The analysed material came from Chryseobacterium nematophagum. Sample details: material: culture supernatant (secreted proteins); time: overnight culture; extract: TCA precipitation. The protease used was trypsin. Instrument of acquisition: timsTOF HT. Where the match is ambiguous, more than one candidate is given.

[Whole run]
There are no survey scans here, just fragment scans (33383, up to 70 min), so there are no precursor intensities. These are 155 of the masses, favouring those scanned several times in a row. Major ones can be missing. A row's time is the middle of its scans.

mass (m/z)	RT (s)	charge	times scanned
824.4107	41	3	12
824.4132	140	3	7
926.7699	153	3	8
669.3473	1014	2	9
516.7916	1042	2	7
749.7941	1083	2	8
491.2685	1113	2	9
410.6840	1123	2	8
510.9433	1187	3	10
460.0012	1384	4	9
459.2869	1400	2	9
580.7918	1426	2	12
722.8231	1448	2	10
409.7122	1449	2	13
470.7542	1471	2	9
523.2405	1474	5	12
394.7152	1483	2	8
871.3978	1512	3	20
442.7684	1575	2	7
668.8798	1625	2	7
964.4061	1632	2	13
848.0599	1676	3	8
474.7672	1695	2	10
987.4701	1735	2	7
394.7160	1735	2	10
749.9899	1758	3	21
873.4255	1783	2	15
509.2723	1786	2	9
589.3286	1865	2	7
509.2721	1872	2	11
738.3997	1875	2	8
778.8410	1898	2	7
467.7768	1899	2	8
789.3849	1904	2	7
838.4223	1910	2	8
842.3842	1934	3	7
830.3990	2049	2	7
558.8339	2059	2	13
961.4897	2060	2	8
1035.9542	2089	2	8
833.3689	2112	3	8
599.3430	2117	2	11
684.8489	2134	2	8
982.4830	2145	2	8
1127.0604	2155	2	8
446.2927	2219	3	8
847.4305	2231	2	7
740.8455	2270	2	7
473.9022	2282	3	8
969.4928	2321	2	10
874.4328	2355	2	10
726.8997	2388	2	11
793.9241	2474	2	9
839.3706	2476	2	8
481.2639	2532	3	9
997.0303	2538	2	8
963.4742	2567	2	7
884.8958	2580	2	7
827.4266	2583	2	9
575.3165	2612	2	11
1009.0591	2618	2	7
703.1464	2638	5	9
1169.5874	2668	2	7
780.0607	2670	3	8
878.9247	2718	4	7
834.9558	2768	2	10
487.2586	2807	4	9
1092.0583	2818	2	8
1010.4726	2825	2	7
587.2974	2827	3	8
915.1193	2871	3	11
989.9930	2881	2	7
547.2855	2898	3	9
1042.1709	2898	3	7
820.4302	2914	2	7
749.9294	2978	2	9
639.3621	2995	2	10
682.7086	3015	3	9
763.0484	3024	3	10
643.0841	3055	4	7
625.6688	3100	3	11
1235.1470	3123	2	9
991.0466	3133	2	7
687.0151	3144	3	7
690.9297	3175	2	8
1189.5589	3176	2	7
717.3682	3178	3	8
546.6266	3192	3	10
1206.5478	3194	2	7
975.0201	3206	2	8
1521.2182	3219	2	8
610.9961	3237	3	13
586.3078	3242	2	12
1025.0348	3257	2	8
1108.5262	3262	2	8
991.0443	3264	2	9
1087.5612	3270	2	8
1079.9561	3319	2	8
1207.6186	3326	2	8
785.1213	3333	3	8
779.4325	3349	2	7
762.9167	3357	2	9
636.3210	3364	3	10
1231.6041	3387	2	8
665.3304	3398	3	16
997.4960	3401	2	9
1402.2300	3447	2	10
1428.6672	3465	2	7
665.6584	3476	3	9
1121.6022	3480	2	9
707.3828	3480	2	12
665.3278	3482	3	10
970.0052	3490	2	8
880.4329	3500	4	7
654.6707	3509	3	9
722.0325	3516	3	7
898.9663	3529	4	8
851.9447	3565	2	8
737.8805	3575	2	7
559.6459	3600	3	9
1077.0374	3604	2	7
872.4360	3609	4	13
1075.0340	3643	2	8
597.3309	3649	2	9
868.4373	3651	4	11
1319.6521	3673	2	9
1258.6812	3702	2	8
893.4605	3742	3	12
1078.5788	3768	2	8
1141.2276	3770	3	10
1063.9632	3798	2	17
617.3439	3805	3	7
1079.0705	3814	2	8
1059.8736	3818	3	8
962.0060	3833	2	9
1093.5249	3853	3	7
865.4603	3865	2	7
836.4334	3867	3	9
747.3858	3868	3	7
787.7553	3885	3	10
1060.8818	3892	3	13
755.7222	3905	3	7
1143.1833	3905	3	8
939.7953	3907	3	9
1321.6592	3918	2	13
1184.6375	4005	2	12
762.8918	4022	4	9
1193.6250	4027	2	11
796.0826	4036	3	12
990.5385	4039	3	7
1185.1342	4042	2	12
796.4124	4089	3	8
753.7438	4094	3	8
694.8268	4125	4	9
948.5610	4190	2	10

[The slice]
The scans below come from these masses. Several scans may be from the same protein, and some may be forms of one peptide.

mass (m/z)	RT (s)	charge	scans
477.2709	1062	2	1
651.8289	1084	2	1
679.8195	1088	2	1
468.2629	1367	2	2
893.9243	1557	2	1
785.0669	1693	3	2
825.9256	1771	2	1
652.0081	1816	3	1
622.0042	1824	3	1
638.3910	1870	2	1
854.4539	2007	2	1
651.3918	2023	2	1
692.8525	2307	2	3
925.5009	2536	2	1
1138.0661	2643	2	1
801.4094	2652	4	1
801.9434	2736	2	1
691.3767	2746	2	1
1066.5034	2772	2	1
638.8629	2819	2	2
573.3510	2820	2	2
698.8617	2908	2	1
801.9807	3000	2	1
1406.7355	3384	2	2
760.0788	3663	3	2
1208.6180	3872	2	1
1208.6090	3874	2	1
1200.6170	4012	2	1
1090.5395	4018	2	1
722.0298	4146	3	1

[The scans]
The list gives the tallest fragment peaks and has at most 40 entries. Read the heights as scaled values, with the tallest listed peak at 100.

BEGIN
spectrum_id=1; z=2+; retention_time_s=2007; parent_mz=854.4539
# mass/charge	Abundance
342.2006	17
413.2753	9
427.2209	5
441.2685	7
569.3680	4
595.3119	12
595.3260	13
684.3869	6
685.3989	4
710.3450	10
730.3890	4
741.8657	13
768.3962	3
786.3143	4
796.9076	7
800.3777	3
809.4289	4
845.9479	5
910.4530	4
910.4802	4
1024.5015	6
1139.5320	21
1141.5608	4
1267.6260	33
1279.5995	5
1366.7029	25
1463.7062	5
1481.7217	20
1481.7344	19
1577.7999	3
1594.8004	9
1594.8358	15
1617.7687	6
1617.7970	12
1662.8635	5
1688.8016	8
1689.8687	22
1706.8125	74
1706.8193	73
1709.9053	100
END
Identified fragments:
- y5+, 595.3260
- y6+ +D, 710.3450
- y7+ +V, 809.4289
- y8+ +T, 910.4530
- y9+ +N, 1024.5015
- y10+ +D, 1139.5320
- y11+ +K, 1267.6260
- y12+ +V, 1366.7029
- y13+ +D, 1481.7217
- y14+ +L, 1594.8004
- b3+ +ILD, 342.2006
- b4+ +V, 441.2685
- b5+ +K, 569.3680
- b6+ +D, 684.3869
- y13-H2O+, 1463.7062
- y14-NH3+, 1577.7999
- a4+, 413.2753
- precursor-NH3++, 845.9479
Candidate: ILDVKDNTVDSGIYR - very high
Protein: T9SS C-terminal target domain-containing protein (D1632_14900, A0A3M7L9F9)

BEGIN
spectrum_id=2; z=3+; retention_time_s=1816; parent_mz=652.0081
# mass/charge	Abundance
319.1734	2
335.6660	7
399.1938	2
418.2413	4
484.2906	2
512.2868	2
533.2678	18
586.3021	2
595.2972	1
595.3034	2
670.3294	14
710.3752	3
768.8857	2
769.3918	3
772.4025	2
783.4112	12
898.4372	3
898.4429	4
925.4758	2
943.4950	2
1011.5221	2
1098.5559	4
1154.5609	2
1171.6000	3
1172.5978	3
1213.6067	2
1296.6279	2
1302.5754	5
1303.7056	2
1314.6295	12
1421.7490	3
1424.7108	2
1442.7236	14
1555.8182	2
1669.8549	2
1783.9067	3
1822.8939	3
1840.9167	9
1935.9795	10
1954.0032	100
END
Identified fragments:
- y3+ +SGR, 319.1734
- y4+ +V, 418.2413
- y5+ +D, 533.2678
- y6+ +H, 670.3294
- y6++, 335.6660
- y7+ +I, 783.4112
- y8+ +D, 898.4372
- y9+ +I, 1011.5221
- y10+ +S, 1098.5559
- y12+ +SE, 1314.6295
- y13+ +K, 1442.7236
- y14+ +L, 1555.8182
- y15+ +N, 1669.8549
- y16+ +N, 1783.9067
- y16+++, 595.3034
- y17+ +G, 1840.9167
- b4+, 399.1938
- b5+ +L, 512.2868
- b9+, 943.4950
- b11+ +ID, 1171.6000
- b11++, 586.3021
- b13+ +IH, 1421.7490
- b14++ +D, 768.8857
- y12-H2O+, 1296.6279
- y13-H2O+, 1424.7108
- y17-H2O+, 1822.8939
- b7-NH3+, 710.3752
- b9-H2O+, 925.4758
- b11-NH3+, 1154.5609
- a5+, 484.2906
- precursor+, 1954.0032
- b14++ M+1, 769.3918
- b11+ M+1, 1172.5978
Candidate: LGNNLKSESIDIHDVSGR - very high
Protein: T9SS C-terminal target domain-containing protein (D1632_14900, A0A3M7L9F9)

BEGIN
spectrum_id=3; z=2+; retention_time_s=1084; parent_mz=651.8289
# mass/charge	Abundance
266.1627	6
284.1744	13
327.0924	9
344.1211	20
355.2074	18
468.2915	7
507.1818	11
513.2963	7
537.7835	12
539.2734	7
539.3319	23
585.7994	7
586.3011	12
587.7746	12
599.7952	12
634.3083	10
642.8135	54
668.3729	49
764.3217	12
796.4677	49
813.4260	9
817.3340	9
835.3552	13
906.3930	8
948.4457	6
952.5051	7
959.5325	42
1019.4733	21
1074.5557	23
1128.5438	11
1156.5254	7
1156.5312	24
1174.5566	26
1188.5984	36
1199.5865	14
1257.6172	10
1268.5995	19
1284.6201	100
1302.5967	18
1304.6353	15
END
Identified fragments:
- y2+ +HK, 284.1744
- y3+ +A, 355.2074
- y4+ +I, 468.2915
- y5+ +A, 539.3319
- y6+ +E, 668.3729
- y7+ +K, 796.4677
- y8+ +Y, 959.5325
- y9+ +D, 1074.5557
- y9++, 537.7835
- y10+ +N, 1188.5984
- b3+ +NND, 344.1211
- b4+ +Y, 507.1818
- b6+ +KE, 764.3217
- b7+ +A, 835.3552
- b8+ +I, 948.4457
- b9+ +A, 1019.4733
- b10+ +H, 1156.5312
- y2-H2O+, 266.1627
- y10-H2O++, 585.7994
- y10-NH3++, 586.3011
- b3-NH3+, 327.0924
- b7-H2O+, 817.3340
- a10+, 1128.5438
- precursor-H2O++, 642.8135
Candidate: NNDYKEAIAHK - very high
Protein: Uncharacterized protein (D1632_05180, A0A3M7LE49)

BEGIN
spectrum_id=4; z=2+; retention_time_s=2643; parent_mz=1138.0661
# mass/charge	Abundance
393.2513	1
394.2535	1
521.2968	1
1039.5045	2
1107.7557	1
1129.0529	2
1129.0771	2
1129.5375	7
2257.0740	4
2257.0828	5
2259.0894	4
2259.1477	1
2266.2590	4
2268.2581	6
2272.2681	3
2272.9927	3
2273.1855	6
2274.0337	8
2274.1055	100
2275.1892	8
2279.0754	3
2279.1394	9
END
Identified fragments:
- y3+ +VFK, 393.2513
- y9+, 1039.5045
- precursor-H2O++, 1129.0529
- precursor-NH3++, 1129.5375
Candidate: VHINSNTDIQNAQNAFDVFK - low
Protein: TPM domain-containing protein (D1632_05070, A0A3M7LC33), if the peptide is right

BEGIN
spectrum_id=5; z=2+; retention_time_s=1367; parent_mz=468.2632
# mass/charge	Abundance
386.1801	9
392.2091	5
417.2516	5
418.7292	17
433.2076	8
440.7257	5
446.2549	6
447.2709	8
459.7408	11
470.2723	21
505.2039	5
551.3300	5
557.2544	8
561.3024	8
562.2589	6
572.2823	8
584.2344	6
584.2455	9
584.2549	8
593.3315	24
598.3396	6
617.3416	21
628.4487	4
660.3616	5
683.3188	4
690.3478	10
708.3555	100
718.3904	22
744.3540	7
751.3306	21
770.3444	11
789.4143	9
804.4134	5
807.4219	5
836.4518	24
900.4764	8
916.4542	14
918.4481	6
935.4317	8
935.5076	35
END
Identified fragments:
- y5+, 593.3315
- y6+ +D, 708.3555
- y7+ +K, 836.4518
- y7++, 418.7292
- b7+, 789.4143
- y6-H2O+, 690.3478
- int(DFGI), 433.2076
Candidate: VKDFGIEK - very high
Protein: aldehyde dehydrogenase (NAD(+)) (D1631_10625, A0A3M7TFJ5)

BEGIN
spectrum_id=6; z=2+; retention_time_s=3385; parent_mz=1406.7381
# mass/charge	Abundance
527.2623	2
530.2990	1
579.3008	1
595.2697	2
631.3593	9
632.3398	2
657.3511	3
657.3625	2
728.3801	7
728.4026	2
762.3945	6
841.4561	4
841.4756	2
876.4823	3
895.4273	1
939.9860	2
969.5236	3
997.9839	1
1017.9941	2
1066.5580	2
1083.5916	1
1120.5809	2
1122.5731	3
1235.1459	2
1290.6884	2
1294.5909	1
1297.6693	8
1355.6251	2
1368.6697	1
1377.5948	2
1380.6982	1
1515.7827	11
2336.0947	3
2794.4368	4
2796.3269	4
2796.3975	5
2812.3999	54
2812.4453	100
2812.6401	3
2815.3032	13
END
Identified fragments:
- y4+, 530.2990
- y5+ +T, 631.3593
- y6+ +M, 762.3945
- y10+, 1120.5809
- y12+ +GL, 1290.6884
- y14+ +PQ, 1515.7827
- y23++, 1235.1459
- b6+, 657.3511
- b7+ +A, 728.3801
- b8+ +I, 841.4756
- b9+ +Q, 969.5236
- b12+ +NDV, 1297.6693
- b10-NH3+, 1066.5580
- precursor+, 2812.4453
Candidate: TLEEAIAIQNDVPQGLSSAIMTQNLR - high
Protein: aldehyde dehydrogenase (NAD(+)) (D1631_10625, A0A3M7TFJ5)

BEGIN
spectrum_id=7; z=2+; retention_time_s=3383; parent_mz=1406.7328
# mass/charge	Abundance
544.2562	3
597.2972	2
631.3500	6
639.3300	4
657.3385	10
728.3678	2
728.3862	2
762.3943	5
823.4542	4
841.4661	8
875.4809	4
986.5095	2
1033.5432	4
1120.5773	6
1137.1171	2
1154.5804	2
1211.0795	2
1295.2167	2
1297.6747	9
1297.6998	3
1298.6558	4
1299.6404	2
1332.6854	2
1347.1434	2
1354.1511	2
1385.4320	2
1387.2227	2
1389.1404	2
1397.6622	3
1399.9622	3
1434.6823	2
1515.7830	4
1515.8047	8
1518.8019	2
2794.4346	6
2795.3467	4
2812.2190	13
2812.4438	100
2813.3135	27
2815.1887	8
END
Same precursor as scan 6 and at about the same time. The peaks in common include that scan's b6+, b7+, b8+, b12+, y5+, y6+, y10+ and y14+.
Identified fragments:
- y5+, 631.3500
- y6+ +M, 762.3943
- y7+ +I, 875.4809
- y9+ +SA, 1033.5432
- y10+ +S, 1120.5773
- y14+, 1515.8047
- y18++, 986.5095
- y24++, 1299.6404
- b5+, 544.2562
- b6+ +I, 657.3385
- b7+ +A, 728.3862
- b8+ +I, 841.4661
- b12+, 1297.6747
- b6-H2O+, 639.3300
- b8-H2O+, 823.4542
- precursor+, 2812.4438
Candidate: TLEEAIAIQNDVPQGLSSAIMTQNLR - high
Protein: aldehyde dehydrogenase (NAD(+)) (D1631_10625, A0A3M7TFJ5)

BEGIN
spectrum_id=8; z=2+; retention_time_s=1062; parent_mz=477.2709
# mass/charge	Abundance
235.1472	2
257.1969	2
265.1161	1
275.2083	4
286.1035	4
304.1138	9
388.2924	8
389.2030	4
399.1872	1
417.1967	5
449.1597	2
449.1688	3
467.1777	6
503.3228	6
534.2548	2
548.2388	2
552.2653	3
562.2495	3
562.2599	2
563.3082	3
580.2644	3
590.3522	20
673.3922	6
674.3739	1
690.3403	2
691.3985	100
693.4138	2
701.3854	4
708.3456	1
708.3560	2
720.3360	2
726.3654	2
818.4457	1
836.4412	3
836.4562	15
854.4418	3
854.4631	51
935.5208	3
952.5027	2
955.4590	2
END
Identified fragments:
- y2+ +KK, 275.2083
- y3+ +I, 388.2924
- y4+ +D, 503.3228
- y5+ +S, 590.3522
- y6+ +T, 691.3985
- y7+ +Y, 854.4631
- y2-H2O+, 257.1969
- y6-H2O+, 673.3922
- y6-NH3+, 674.3739
- y7-H2O+, 836.4562
- b5-H2O+, 548.2388
- a2+, 235.1472
- int(TSD-H2O), 286.1035
- int(TSD), 304.1138
- int(TSDI), 417.1967
- int(YTSD), 467.1777
Candidate: VYTSDIKK - very high
Protein: Uncharacterized protein (D1632_05180, A0A3M7LE49)

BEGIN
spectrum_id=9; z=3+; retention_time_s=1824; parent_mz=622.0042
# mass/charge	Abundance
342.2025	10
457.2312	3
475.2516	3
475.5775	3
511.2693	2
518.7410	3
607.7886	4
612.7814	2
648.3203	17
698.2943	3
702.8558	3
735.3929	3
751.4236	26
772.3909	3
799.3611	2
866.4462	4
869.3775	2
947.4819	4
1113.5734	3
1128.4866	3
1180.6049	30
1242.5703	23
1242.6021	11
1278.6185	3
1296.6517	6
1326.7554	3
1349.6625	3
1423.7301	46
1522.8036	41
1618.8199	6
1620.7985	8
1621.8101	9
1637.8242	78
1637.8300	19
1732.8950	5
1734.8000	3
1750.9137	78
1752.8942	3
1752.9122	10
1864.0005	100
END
Relative to scan 1, the neutral mass is about 156.10 Da heavier. Shared peaks include scan 1's b3+. Shifted by that mass: scan 1's y5+ to 751.4236 (y6+ here), y6+ to 866.4462 (y7+ here), y9+ to 1180.6049 (y10+ here), y11+ to 1423.7301 (y12+ here), y12+ to 1522.8036 (y13+ here).
Identified fragments:
- y6+, 751.4236
- y7+ +D, 866.4462
- y10+ +NTV, 1180.6049
- y11++ +D, 648.3203
- y12+ +K, 1423.7301
- y13+ +V, 1522.8036
- y14+ +D, 1637.8242
- y15+ +L, 1750.9137
- b3+ +ILD, 342.2025
- b10+, 1113.5734
- y11-NH3+, 1278.6185
- y14-NH3+, 1620.7985
- y15-H2O+, 1732.8950
- precursor+, 1864.0005
- y14-NH3+ M+1, 1621.8101
Candidate: ILDVKDNTVDSGIYRR - very high
Protein: T9SS C-terminal target domain-containing protein (D1632_14900, A0A3M7L9F9)

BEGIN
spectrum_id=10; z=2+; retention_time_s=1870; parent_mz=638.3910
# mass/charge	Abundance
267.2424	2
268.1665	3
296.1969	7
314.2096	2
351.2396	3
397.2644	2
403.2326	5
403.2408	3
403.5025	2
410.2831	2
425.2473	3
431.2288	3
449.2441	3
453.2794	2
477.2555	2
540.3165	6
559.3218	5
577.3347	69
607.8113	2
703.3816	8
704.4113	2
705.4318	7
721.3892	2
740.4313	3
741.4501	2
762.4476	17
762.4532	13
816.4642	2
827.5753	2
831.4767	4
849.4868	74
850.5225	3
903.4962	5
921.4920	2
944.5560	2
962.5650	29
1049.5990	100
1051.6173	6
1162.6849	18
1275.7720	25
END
Identified fragments:
- y5+, 577.3347
- y6+ +K, 705.4318
- y7+ +G, 762.4532
- y8+ +S, 849.4868
- y8++, 425.2473
- y9+ +I, 962.5650
- y10+ +S, 1049.5990
- y11+ +I, 1162.6849
- b3+ +IIS, 314.2096
- y8-H2O+, 831.4767
- y9-H2O+, 944.5560
- b3-H2O+, 296.1969
- precursor+, 1275.7720
- int(PGL), 268.1665
- int(PGLY), 431.2288
Candidate: IISISGKPGLYK - very high
Protein: Uncharacterized protein (D1632_05180, A0A3M7LE49)

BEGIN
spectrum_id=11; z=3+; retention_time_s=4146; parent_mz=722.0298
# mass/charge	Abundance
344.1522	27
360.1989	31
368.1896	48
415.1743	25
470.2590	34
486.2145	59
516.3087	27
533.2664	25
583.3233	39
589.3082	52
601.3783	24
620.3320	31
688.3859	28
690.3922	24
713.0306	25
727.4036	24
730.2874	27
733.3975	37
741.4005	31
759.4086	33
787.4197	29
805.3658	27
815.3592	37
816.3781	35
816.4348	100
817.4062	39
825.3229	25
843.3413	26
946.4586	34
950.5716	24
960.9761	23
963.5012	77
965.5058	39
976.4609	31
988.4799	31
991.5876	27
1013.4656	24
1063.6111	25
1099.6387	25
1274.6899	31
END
Identified fragments:
- y3+ +GQR, 360.1989
- y6+ +GTA, 589.3082
- y7+ +V, 688.3859
- y8+ +A, 759.4086
- y9+ +G, 816.4348
- y10+ +F, 963.5012
- b4+, 415.1743
- y8-H2O+, 741.4005
- y10-NH3+, 946.4586
- b8-H2O+, 843.3413
- b10-H2O+, 1013.4656
Candidate: DADLDMSIIGAVFGAVGTAGQR - high
Protein: aldehyde dehydrogenase (NAD(+)) (D1631_10625, A0A3M7TFJ5)

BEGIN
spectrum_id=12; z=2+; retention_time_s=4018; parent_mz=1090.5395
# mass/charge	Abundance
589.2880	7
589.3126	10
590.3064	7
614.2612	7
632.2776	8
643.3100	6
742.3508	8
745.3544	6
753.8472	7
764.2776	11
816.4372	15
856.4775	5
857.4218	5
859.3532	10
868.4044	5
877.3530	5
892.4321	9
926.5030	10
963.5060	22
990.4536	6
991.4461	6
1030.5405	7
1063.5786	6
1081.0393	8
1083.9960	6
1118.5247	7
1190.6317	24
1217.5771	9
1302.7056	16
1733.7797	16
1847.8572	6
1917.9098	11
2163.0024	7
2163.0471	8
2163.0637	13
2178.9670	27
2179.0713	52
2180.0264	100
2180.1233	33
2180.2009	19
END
Relative to scan 11, the neutral mass is about 16.00 Da heavier. Shared peaks include scan 11's y6+, y9+ and y10+.
Identified fragments:
- y6+, 589.3126
- y9+ +GAV, 816.4372
- y10+ +F, 963.5060
- y13+ +GAV, 1190.6317
- b7+, 764.2776
- b8+ +I, 877.3530
- b9+ +I, 990.4536
- b11+ +GA, 1118.5247
- b12+ +V, 1217.5771
- b8-H2O+, 859.3532
Candidate: DADLDM[+15.9949]SIIGAVFGAVGTAGQR - high
Protein: aldehyde dehydrogenase (NAD(+)) (D1631_10625, A0A3M7TFJ5)

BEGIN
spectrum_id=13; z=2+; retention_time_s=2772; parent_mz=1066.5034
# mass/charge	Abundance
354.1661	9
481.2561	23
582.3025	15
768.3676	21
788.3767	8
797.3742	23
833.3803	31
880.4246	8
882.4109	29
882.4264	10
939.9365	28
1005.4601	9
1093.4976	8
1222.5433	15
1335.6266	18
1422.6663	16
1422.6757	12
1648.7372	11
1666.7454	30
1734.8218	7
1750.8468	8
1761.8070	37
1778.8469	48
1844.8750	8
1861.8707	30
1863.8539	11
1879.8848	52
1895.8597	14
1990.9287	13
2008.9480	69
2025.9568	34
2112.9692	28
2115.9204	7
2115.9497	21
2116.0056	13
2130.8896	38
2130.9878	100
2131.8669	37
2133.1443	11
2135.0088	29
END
Identified fragments:
- y3+ +TFS, 354.1661
- y7+, 797.3742
- b4+, 481.2561
- b5+ +T, 582.3025
- b7+ +GE, 768.3676
- b8+ +N, 882.4109
- b10+ +PN, 1093.4976
- b11+ +E, 1222.5433
- b12+ +L, 1335.6266
- b13+ +S, 1422.6663
- b15++ +NE, 833.3803
- b16+ +I, 1778.8469
- b17+ +T, 1879.8848
- b15-NH3+, 1648.7372
- b16-NH3+, 1761.8070
- b17-H2O+, 1861.8707
- b18-H2O+, 2008.9480
- b18-NH3++, 1005.4601
- a16+, 1750.8468
Candidate: HFPVTGENPNELSNEITFS - very high
Protein: TPM domain-containing protein (D1632_05070, A0A3M7LC33)

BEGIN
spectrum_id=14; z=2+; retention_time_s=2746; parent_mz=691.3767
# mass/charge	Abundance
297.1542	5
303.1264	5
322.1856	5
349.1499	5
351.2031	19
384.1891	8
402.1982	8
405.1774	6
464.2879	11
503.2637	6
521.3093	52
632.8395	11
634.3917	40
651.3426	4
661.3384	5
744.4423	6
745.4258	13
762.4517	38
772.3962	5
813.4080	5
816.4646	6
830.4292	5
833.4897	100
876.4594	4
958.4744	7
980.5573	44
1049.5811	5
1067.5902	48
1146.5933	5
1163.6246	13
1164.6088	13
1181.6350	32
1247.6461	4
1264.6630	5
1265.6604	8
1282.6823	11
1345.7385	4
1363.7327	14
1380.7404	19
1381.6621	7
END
Identified fragments:
- y3+ +GFK, 351.2031
- y4+ +I, 464.2879
- y5+ +G, 521.3093
- y6+ +I, 634.3917
- y7+ +Q, 762.4517
- y8+ +A, 833.4897
- y9+ +F, 980.5573
- y10+ +S, 1067.5902
- y11+ +N, 1181.6350
- y12+ +T, 1282.6823
- b4+, 402.1982
- y7-NH3+, 745.4258
- y8-NH3+, 816.4646
- y10-H2O+, 1049.5811
- y11-H2O+, 1163.6246
- y11-NH3+, 1164.6088
- y12-H2O+, 1264.6630
- y12-NH3+, 1265.6604
- y12-H2O++, 632.8395
- b3-H2O+, 297.1542
- b4-H2O+, 384.1891
- int(NSF), 349.1499
Candidate: VTNSFAQIGIGFK - very high
Protein: PorT family protein (D1632_11950, A0A3M7L8J1)

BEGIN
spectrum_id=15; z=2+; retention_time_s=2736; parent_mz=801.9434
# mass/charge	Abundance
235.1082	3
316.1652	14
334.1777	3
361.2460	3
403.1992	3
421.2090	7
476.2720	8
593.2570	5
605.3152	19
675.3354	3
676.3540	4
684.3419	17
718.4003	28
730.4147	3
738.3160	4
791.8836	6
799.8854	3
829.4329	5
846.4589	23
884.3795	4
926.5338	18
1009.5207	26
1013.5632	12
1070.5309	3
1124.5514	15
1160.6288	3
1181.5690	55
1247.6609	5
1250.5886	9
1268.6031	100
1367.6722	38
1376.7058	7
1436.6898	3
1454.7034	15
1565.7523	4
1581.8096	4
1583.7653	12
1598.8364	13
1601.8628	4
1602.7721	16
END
Identified fragments:
- y7+, 730.4147
- y9+ +PV, 926.5338
- y10+ +S, 1013.5632
- y11+ +F, 1160.6288
- y12+ +S, 1247.6609
- y13+ +E, 1376.7058
Candidate: IIESFSPVDGNLIAK - high
Protein: aldehyde dehydrogenase (NAD(+)) (D1631_10625, A0A3M7TFJ5)

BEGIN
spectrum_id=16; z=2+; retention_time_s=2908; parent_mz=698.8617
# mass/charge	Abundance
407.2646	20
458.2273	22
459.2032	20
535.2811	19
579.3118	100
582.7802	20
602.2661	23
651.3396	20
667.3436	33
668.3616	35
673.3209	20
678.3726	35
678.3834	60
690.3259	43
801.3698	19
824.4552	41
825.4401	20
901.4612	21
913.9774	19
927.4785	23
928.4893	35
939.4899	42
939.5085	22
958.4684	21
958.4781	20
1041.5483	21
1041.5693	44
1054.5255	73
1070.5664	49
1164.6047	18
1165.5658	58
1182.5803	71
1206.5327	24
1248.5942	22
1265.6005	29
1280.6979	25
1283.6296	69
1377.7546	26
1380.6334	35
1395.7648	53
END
Identified fragments:
- y3+ +FLK, 407.2646
- y5+ +GD, 579.3118
- y6+ +V, 678.3834
- y7+ +F, 825.4401
- y8+ +N, 939.4899
- y9+ +D, 1054.5255
- y10+ +Q, 1182.5803
- y11+ +T, 1283.6296
- b4+, 458.2273
- y10-NH3+, 1165.5658
- y10-H2O++, 582.7802
- y11-H2O+, 1265.6005
- b7-NH3+, 801.3698
Candidate: ITQDNFVGDFLK - very high
Protein: Ribosomal RNA small subunit methyltransferase A (rsmA, A0A3M7TI68)

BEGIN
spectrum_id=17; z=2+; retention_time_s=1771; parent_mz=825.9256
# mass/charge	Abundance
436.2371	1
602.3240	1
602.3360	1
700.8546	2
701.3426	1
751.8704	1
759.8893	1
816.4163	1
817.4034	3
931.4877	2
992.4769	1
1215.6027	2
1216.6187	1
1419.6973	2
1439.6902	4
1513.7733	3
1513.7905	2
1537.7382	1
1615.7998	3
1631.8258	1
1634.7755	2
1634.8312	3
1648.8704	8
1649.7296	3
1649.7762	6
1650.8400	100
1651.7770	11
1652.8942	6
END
Identified fragments:
- y5+, 602.3240
- y8+ +LTD, 931.4877
- y10+ +HF, 1215.6027
- y12++ +GQ, 700.8546
- y13+ +L, 1513.7733
- b4+, 436.2371
- b7-NH3+, 816.4163
- precursor-NH3++, 817.4034
- precursor+, 1650.8400
Candidate: HLGQHFLTDENIAR - high
Protein: Ribosomal RNA small subunit methyltransferase A (rsmA, A0A3M7TI68)

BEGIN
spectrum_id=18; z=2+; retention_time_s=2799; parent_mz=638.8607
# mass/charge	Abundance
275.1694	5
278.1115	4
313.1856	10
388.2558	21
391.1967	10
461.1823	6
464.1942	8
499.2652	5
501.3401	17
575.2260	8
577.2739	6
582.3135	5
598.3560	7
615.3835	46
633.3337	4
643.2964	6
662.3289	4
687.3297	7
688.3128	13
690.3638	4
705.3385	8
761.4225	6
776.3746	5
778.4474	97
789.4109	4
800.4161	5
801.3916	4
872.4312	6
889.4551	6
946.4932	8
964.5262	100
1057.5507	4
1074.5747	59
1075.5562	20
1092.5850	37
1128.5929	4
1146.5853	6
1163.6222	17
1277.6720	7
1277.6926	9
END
Identified fragments:
- y2+ +QK, 275.1694
- y3+ +L, 388.2558
- y4+ +I, 501.3401
- y5+ +N, 615.3835
- y6+ +Y, 778.4474
- y7+ +W, 964.5262
- y8+ +Q, 1092.5850
- y9+ +A, 1163.6222
- y9++, 582.3135
- b3+ +LAQ, 313.1856
- b4+ +W, 499.2652
- b5+ +Y, 662.3289
- b6+ +N, 776.3746
- b7+ +I, 889.4551
- y5-NH3+, 598.3560
- y6-NH3+, 761.4225
- y8-NH3+, 1075.5562
- y9-NH3+, 1146.5853
- b7-NH3+, 872.4312
- int(YN), 278.1115
- int(YNI), 391.1967
- int(WYN), 464.1942
- int(WYNI), 577.2739
Candidate: LAQWYNILQK - very high
Protein: Uncharacterized protein (D1632_05180, A0A3M7LE49)

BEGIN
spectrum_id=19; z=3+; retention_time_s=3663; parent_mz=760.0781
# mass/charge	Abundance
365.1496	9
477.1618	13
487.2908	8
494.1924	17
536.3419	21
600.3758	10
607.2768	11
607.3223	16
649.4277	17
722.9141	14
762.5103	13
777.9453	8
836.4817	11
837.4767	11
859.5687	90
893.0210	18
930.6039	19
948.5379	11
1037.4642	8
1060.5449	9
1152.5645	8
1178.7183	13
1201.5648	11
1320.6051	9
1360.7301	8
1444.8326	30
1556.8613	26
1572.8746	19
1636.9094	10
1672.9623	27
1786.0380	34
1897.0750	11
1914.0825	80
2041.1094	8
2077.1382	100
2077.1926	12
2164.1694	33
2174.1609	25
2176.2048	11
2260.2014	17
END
Identified fragments:
- y4+, 536.3419
- y5+ +L, 649.4277
- y6+ +I, 762.5103
- y7+ +P, 859.5687
- y8+ +A, 930.6039
- y10+ +TF, 1178.7183
- y12+ +HE, 1444.8326
- y12++, 722.9141
- y13+ +Q, 1572.8746
- y14++ +V, 836.4817
- y15++ +I, 893.0210
- y16+ +E, 1914.0825
- y17+ +Y, 2077.1382
- y18+ +S, 2164.1694
- b3+ +NSY, 365.1496
- b4+ +E, 494.1924
- b5+ +I, 607.2768
- b10+, 1201.5648
- y13-H2O++, 777.9453
- y16-NH3+, 1897.0750
- y16-H2O++, 948.5379
- b4-NH3+, 477.1618
- int(PILY), 487.2908
- int(PILYL), 600.3758
Candidate: NSYEIVQHETFAPILYLIK - very high
Protein: aldehyde dehydrogenase (NAD(+)) (D1631_10625, A0A3M7TFJ5)

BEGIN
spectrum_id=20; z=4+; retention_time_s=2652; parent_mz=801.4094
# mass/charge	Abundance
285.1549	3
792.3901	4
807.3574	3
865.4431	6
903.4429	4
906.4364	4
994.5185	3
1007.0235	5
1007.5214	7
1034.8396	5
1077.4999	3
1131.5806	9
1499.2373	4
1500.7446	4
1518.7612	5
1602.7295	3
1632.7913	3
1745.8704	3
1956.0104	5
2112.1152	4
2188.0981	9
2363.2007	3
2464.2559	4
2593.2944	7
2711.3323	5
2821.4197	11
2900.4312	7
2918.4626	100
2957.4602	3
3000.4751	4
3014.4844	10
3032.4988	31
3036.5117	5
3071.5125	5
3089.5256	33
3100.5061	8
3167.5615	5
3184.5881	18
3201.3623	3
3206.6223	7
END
Identified fragments:
- y8+, 994.5185
- y9+ +H, 1131.5806
- y14+, 1632.7913
- y15+ +I, 1745.8704
- y17+ +PL, 1956.0104
- y18++ +G, 1007.0235
- y19+ +V, 2112.1152
- y21+ +NH, 2363.2007
- y22+ +T, 2464.2559
- y23+ +E, 2593.2944
- y24+++ +D, 903.4429
- y25+ +L, 2821.4197
- y26+ +P, 2918.4626
- y27+ +N, 3032.4988
- y28+ +G, 3089.5256
- b3+ +IGN, 285.1549
- y13-NH3+, 1500.7446
- y26-H2O+, 2900.4312
- y27-H2O+, 3014.4844
- y28-H2O+, 3071.5125
- y18++ M+1, 1007.5214
Candidate: IGNPLDETNHVGPLIDTDAVHQYEEAVKK - very high
Protein: aldehyde dehydrogenase (NAD(+)) (D1631_10625, A0A3M7TFJ5)

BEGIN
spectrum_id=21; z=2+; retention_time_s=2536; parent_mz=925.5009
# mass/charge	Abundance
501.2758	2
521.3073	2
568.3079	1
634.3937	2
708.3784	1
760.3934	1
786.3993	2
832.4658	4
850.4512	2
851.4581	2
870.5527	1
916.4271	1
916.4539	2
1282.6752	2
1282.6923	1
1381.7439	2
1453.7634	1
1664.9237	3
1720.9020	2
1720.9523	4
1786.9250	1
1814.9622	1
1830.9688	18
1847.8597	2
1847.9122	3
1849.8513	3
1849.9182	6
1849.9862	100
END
Relative to scan 14, the neutral mass is about 468.25 Da heavier. Recurring here: that scan's y5+, y6+ and y12+.
Identified fragments:
- y5+, 521.3073
- y6+ +I, 634.3937
- y12+, 1282.6752
- y13+ +V, 1381.7439
- y16++ +PGK, 832.4658
- b6+, 568.3079
- precursor+, 1849.9862
Candidate: EGPGKVTNSFAQIGIGFK - high
Protein: PorT family protein (D1632_11950, A0A3M7L8J1)

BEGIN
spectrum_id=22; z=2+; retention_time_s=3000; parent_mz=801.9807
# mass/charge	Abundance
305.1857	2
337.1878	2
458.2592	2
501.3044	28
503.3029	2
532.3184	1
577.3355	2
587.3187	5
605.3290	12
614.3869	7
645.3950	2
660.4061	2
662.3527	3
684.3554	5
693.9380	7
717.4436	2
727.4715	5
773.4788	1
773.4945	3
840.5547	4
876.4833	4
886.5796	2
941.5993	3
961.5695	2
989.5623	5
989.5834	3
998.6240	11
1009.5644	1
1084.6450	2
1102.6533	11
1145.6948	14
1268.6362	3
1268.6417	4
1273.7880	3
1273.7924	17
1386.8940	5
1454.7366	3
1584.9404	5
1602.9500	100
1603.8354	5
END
Identified fragments:
- y3+ +SAK, 305.1857
- y5+ +PV, 501.3044
- y6+ +I, 614.3869
- y7+ +L, 727.4715
- y8+ +L, 840.5547
- y9+ +T, 941.5993
- y10+ +G, 998.6240
- y11+ +F, 1145.6948
- y12+ +K, 1273.7880
- y13++ +L, 693.9380
- b4+, 458.2592
- b5+ +F, 605.3290
- b6+ +G, 662.3527
- b8+ +TL, 876.4833
- b9+ +L, 989.5623
- b10+ +I, 1102.6533
- b5-H2O+, 587.3187
- b10-H2O+, 1084.6450
- a5+, 577.3355
- a9+, 961.5695
- precursor+, 1602.9500
Candidate: SELKFGTLLIPVSAK - very high
Protein: PorT family protein (D1632_11950, A0A3M7L8J1)

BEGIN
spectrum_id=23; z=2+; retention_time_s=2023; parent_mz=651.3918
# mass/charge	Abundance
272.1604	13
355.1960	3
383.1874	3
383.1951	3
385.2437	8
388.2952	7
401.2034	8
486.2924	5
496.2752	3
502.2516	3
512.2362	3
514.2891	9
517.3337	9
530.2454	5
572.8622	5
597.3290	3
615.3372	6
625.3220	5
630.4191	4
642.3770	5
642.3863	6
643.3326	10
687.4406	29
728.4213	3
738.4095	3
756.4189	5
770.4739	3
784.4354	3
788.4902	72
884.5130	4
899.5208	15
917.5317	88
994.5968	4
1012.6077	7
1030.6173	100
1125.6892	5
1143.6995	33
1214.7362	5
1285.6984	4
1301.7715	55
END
Identified fragments:
- y3+ +LKK, 388.2952
- y4+ +E, 517.3337
- y5+ +I, 630.4191
- y6+ +G, 687.4406
- y7+ +T, 788.4902
- y8+ +E, 917.5317
- y9+ +L, 1030.6173
- y10+ +I, 1143.6995
- y11+ +A, 1214.7362
- b3+ +SAI, 272.1604
- b4+ +L, 385.2437
- b5+ +E, 514.2891
- b6+ +T, 615.3372
- y7-H2O+, 770.4739
- y8-H2O+, 899.5208
- y9-H2O+, 1012.6077
- y10-H2O+, 1125.6892
- b5-H2O+, 496.2752
- b6-H2O+, 597.3290
- a5+, 486.2924
- precursor-H2O++, 642.3863
- precursor+, 1301.7715
- int(LETG), 401.2034
Candidate: SAILETGIELKK - low; else SAILETGLELKK - low
These differ only by I and L, which have the same mass.
Protein: TPM domain-containing protein (D1632_05070, A0A3M7LC33)

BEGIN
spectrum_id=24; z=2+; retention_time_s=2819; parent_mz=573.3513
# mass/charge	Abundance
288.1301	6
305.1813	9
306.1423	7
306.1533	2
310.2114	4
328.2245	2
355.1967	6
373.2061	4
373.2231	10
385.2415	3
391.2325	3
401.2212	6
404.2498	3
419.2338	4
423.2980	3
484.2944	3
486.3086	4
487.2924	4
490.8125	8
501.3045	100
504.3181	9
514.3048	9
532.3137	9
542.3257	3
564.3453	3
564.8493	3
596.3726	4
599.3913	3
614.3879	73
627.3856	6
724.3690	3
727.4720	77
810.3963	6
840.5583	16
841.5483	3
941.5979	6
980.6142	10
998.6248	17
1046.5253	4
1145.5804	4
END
Against scan 22, this peptide measures about 457.26 Da lighter. Shared peaks include scan 22's y3+, y5+, y6+, y7+, y8+, y9+ and y10+. Moved by the same mass: that scan's b8+ to 419.2338 (b4+ here), b9+ to 532.3137 (b5+ here).
Identified fragments:
- y3+ +SAK, 305.1813
- y4+ +V, 404.2498
- y5+ +P, 501.3045
- y6+ +I, 614.3879
- y7+ +L, 727.4720
- y8+ +L, 840.5583
- y9+ +T, 941.5979
- y10+ +G, 998.6248
- b3+ +FGT, 306.1423
- b4+ +L, 419.2338
- b5+ +L, 532.3137
- y6-H2O+, 596.3726
- y10-H2O+, 980.6142
- y10-H2O++, 490.8125
- b3-H2O+, 288.1301
- b4-H2O+, 401.2212
- b5-H2O+, 514.3048
- b6-H2O+, 627.3856
- a4+, 391.2325
- a5+, 504.3181
- precursor-H2O++, 564.3453
- int(IPV), 310.2114
- int(TLL), 328.2245
- int(PVSA), 355.1967
- int(LIPV), 423.2980
- precursor-H2O++ M+1, 564.8493
Candidate: FGTLLIPVSAK - very high
Protein: PorT family protein (D1632_11950, A0A3M7L8J1)

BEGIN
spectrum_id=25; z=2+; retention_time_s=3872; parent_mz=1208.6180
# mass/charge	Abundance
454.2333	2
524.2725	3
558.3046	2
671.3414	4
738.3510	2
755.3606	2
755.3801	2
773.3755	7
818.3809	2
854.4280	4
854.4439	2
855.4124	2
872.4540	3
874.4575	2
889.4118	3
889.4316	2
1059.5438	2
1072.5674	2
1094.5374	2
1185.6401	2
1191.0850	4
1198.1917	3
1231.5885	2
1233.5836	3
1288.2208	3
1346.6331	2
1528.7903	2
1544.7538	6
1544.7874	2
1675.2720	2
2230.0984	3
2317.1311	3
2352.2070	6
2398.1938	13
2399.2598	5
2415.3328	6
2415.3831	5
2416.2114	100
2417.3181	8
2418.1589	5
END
Identified fragments:
- y4+, 524.2725
- y5+ +F, 671.3414
- y6+ +M[+15.9949], 818.3809
- y7+ +A, 889.4118
- y10+ +DNI, 1231.5885
- y13+ +SLL, 1544.7538
- y20+, 2230.0984
- y21+ +S, 2317.1311
- b8+, 773.3755
- b9+ +V, 872.4540
- b11+ +SL, 1072.5674
- b12+ +L, 1185.6401
- b5-NH3+, 454.2333
- b8-H2O+, 755.3606
- b9-H2O+, 854.4439
- b9-NH3+, 855.4124
- precursor+, 2416.2114
Candidate: VSIGNSSQVSLLDNIAM[+15.9949]FTFEK - high
Protein: Uncharacterized protein (D1632_05180, A0A3M7LE49)

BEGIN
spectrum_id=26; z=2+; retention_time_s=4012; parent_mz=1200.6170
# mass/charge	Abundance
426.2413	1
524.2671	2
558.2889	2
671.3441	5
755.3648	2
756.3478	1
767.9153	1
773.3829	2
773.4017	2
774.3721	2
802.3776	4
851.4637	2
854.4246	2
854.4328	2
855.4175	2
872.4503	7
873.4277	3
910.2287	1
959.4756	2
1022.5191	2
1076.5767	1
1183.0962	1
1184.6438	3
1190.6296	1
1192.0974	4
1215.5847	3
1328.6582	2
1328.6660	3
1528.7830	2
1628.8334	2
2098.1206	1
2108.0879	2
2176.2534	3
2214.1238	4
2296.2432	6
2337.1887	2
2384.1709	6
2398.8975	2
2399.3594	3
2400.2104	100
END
Compared with scan 25, this peptide measures about 16.00 Da lighter. Shared peaks include scan 25's b8+, b9+, y4+ and y5+. Shifted by that mass: scan 25's y6+ to 802.3776, y7+ to 873.4277, y10+ to 1215.5847, y13+ to 1528.7830, y20+ to 2214.1238.
Identified fragments:
- y4+, 524.2671
- y5+ +F, 671.3441
- y6+ +M, 802.3776
- y7+ +A, 873.4277
- y10+ +DNI, 1215.5847
- y11+ +L, 1328.6582
- y13+ +SL, 1528.7830
- y18++, 1022.5191
- y20+ +IG, 2214.1238
- b6+, 558.2889
- b8+ +SQ, 773.3829
- b9+ +V, 872.4503
- b10+ +S, 959.4756
- b8-H2O+, 755.3648
- b8-NH3+, 756.3478
- b9-H2O+, 854.4328
- b9-NH3+, 855.4175
- b20-NH3+, 2108.0879
- precursor-NH3++, 1192.0974
- precursor+, 2400.2104
Candidate: VSIGNSSQVSLLDNIAMFTFEK - very high
Protein: Uncharacterized protein (D1632_05180, A0A3M7LE49)

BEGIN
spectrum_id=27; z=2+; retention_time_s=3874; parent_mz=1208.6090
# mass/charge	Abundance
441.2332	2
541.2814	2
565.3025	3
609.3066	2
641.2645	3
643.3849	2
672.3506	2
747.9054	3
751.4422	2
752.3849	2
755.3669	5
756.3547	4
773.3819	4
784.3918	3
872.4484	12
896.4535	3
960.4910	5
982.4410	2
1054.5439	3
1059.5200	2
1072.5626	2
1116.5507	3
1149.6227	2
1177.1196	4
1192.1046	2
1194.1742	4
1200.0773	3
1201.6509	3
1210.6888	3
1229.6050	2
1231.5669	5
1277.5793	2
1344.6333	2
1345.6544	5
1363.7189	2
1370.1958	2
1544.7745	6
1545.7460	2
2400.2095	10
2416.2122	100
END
Same precursor as scan 25 and at about the same time. Recurring here: that scan's b8+, b9+, b11+, y10+ and y13+.
Identified fragments:
- y9+, 1116.5507
- y10+ +D, 1231.5669
- y11+ +L, 1344.6333
- y13+ +SL, 1544.7745
- b8+, 773.3819
- b9+ +V, 872.4484
- b11+ +SL, 1072.5626
- b8-H2O+, 755.3669
- b8-NH3+, 756.3547
- b11-H2O+, 1054.5439
- precursor-NH3++, 1200.0773
- precursor+, 2416.2122
Candidate: VSIGNSSQVSLLDNIAM[+15.9949]FTFEK - low
Protein: Uncharacterized protein (D1632_05180, A0A3M7LE49), if the peptide is right

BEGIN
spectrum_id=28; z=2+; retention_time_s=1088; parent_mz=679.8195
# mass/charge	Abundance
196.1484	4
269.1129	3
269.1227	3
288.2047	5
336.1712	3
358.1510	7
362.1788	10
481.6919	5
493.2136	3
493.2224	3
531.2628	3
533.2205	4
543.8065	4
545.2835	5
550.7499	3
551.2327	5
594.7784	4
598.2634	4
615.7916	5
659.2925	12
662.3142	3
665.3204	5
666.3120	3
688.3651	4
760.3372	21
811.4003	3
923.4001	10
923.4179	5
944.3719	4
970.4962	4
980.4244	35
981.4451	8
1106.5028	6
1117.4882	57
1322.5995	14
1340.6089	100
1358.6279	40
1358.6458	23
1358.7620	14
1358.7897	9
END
Identified fragments:
- y5+, 659.2925
- y6+ +T, 760.3372
- y7+ +Y, 923.4001
- y8+ +G, 980.4244
- y9+ +H, 1117.4882
- y10++ +L, 615.7916
- b3-NH3+, 362.1788
- precursor+, 1358.6279
- int(HGY), 358.1510
- int(YTMH), 533.2205
Candidate: QLHGYTMHSER - very high
Protein: aldehyde dehydrogenase (NAD(+)) (D1631_10625, A0A3M7TFJ5)

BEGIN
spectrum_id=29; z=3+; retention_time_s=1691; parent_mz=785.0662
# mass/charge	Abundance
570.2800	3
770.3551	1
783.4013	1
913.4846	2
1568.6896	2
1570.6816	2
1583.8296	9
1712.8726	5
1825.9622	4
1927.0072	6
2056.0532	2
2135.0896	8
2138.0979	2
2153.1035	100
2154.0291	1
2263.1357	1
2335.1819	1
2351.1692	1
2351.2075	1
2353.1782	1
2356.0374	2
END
Identified fragments:
- y14+, 1583.8296
- y15+ +E, 1712.8726
- y16+ +L, 1825.9622
- y16++, 913.4846
- y17+ +T, 1927.0072
- y18+ +E, 2056.0532
- y19+ +P, 2153.1035
- b7+, 770.3551
- y19-H2O+, 2135.0896
- precursor+, 2353.1782
- int(PETLE), 570.2800
Candidate: AEPETLEPAQEEKTVEKEAPK - high
Protein: Uncharacterized protein (D1632_05180, A0A3M7LE49)

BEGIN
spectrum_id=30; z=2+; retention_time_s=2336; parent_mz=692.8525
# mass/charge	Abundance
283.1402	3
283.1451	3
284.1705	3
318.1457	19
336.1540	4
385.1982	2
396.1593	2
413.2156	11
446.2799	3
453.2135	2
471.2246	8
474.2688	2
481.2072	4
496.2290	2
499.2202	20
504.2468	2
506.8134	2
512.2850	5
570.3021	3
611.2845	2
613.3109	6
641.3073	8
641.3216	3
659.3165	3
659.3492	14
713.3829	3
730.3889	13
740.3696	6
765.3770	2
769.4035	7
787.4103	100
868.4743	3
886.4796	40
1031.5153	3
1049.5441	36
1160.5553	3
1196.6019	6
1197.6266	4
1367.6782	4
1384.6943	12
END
Identified fragments:
- y2+ +HK, 284.1705
- y3+ +E, 413.2156
- y4+ +V, 512.2850
- y5+ +F, 659.3492
- y6+ +A, 730.3889
- y7+ +G, 787.4103
- y8+ +V, 886.4796
- y9+ +Y, 1049.5441
- y10+ +F, 1196.6019
- b3+ +STF, 336.1540
- b4+ +Y, 499.2202
- y7-H2O+, 769.4035
- y7-H2O++, 385.1982
- y8-H2O+, 868.4743
- b3-H2O+, 318.1457
- b4-H2O+, 481.2072
- a4+, 471.2246
- precursor+, 1384.6943
Candidate: STFYVGAFVEHK - very high
Protein: PorT family protein (D1632_11950, A0A3M7L8J1)

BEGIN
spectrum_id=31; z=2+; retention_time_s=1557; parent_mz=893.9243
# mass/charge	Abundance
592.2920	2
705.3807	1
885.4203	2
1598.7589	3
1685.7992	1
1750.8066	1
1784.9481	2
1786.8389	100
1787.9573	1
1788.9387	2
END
Identified fragments:
- y5+, 592.2920
- y6+ +I, 705.3807
- y14+, 1598.7589
- y15+ +S, 1685.7992
- precursor-NH3++, 885.4203
- precursor+, 1786.8389
Candidate: TSGESDYDKVIETSQK - high
Protein: aldehyde dehydrogenase (NAD(+)) (D1631_10625, A0A3M7TFJ5)

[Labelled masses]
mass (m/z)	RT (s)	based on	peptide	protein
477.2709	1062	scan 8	VYTSDIKK	Uncharacterized protein (A0A3M7LE49)
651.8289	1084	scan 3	NNDYKEAIAHK	Uncharacterized protein (A0A3M7LE49)
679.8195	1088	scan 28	QLHGYTMHSER	aldehyde dehydrogenase (NAD(+)) (A0A3M7TFJ5)
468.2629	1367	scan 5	VKDFGIEK	aldehyde dehydrogenase (NAD(+)) (A0A3M7TFJ5)
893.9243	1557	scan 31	TSGESDYDKVIETSQK	aldehyde dehydrogenase (NAD(+)) (A0A3M7TFJ5)
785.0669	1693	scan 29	AEPETLEPAQEEKTVEKEAPK	Uncharacterized protein (A0A3M7LE49)
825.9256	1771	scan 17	HLGQHFLTDENIAR	rsmA
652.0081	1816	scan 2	LGNNLKSESIDIHDVSGR	T9SS C-terminal target domain-containing protein (A0A3M7L9F9)
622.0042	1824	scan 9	ILDVKDNTVDSGIYRR	T9SS C-terminal target domain-containing protein (A0A3M7L9F9)
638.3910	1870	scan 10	IISISGKPGLYK	Uncharacterized protein (A0A3M7LE49)
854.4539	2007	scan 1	ILDVKDNTVDSGIYR	T9SS C-terminal target domain-containing protein (A0A3M7L9F9)
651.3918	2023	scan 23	SAILETGIELKK (I or L uncertain)	TPM domain-containing protein (A0A3M7LC33)
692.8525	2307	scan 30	STFYVGAFVEHK	PorT family protein (A0A3M7L8J1)
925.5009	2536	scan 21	EGPGKVTNSFAQIGIGFK	PorT family protein (A0A3M7L8J1)
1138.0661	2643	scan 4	VHINSNTDIQNAQNAFDVFK (uncertain)	TPM domain-containing protein (A0A3M7LC33), if the peptide is right
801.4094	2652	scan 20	IGNPLDETNHVGPLIDTDAVHQYEEAVKK	aldehyde dehydrogenase (NAD(+)) (A0A3M7TFJ5)
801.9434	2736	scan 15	IIESFSPVDGNLIAK	aldehyde dehydrogenase (NAD(+)) (A0A3M7TFJ5)
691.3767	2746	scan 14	VTNSFAQIGIGFK	PorT family protein (A0A3M7L8J1)
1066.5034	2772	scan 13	HFPVTGENPNELSNEITFS	TPM domain-containing protein (A0A3M7LC33)
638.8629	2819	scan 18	LAQWYNILQK	Uncharacterized protein (A0A3M7LE49)
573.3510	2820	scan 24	FGTLLIPVSAK	PorT family protein (A0A3M7L8J1)
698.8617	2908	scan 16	ITQDNFVGDFLK	rsmA
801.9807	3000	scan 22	SELKFGTLLIPVSAK	PorT family protein (A0A3M7L8J1)
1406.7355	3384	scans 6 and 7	TLEEAIAIQNDVPQGLSSAIMTQNLR	aldehyde dehydrogenase (NAD(+)) (A0A3M7TFJ5)
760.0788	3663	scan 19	NSYEIVQHETFAPILYLIK	aldehyde dehydrogenase (NAD(+)) (A0A3M7TFJ5)
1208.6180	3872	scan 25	VSIGNSSQVSLLDNIAM[+15.9949]FTFEK	Uncharacterized protein (A0A3M7LE49)
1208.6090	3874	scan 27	VSIGNSSQVSLLDNIAM[+15.9949]FTFEK (uncertain)	Uncharacterized protein (A0A3M7LE49), if the peptide is right
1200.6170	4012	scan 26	VSIGNSSQVSLLDNIAMFTFEK	Uncharacterized protein (A0A3M7LE49)
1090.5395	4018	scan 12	DADLDM[+15.9949]SIIGAVFGAVGTAGQR	aldehyde dehydrogenase (NAD(+)) (A0A3M7TFJ5)
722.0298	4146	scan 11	DADLDMSIIGAVFGAVGTAGQR	aldehyde dehydrogenase (NAD(+)) (A0A3M7TFJ5)

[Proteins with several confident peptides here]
- Scans 1, 2 and 9: 3 peptides of T9SS C-terminal target domain-containing protein (D1632_14900, A0A3M7L9F9). These scans cover residues 113-128 and 265-282 of its 325 residues.
- Scans 3, 8, 10, 18, 25, 26 and 29: 6 peptides of Uncharacterized protein (D1632_05180, A0A3M7LE49). These scans cover residues 6-17, 37-58, 72-82, 104-121 and 133-153 of its 185 residues. Scan 27 may belong here too.
- Scans 5, 6, 7, 11, 12, 15, 19, 20, 28 and 31: 8 peptides of aldehyde dehydrogenase (NAD(+)) (D1631_10625, A0A3M7TFJ5). These scans cover residues 5-12, 38-52, 55-70, 136-146, 281-302, 332-360, 395-413 and 416-441 of its 516 residues.
- Scans 13 and 23: 2 peptides of TPM domain-containing protein (D1632_05070, A0A3M7LC33). These scans cover residues 113-143 of its 143 residues. Scan 4 may belong here too.
- Scans 14, 21, 22, 24 and 30: 5 peptides of PorT family protein (D1632_11950, A0A3M7L8J1). These scans cover residues 53-64, 99-113 and 198-215 of its 219 residues.
- Scans 16 and 17: 2 peptides of Ribosomal RNA small subunit methyltransferase A (rsmA, A0A3M7TI68). These scans cover residues 8-21 and 76-87 of its 256 residues.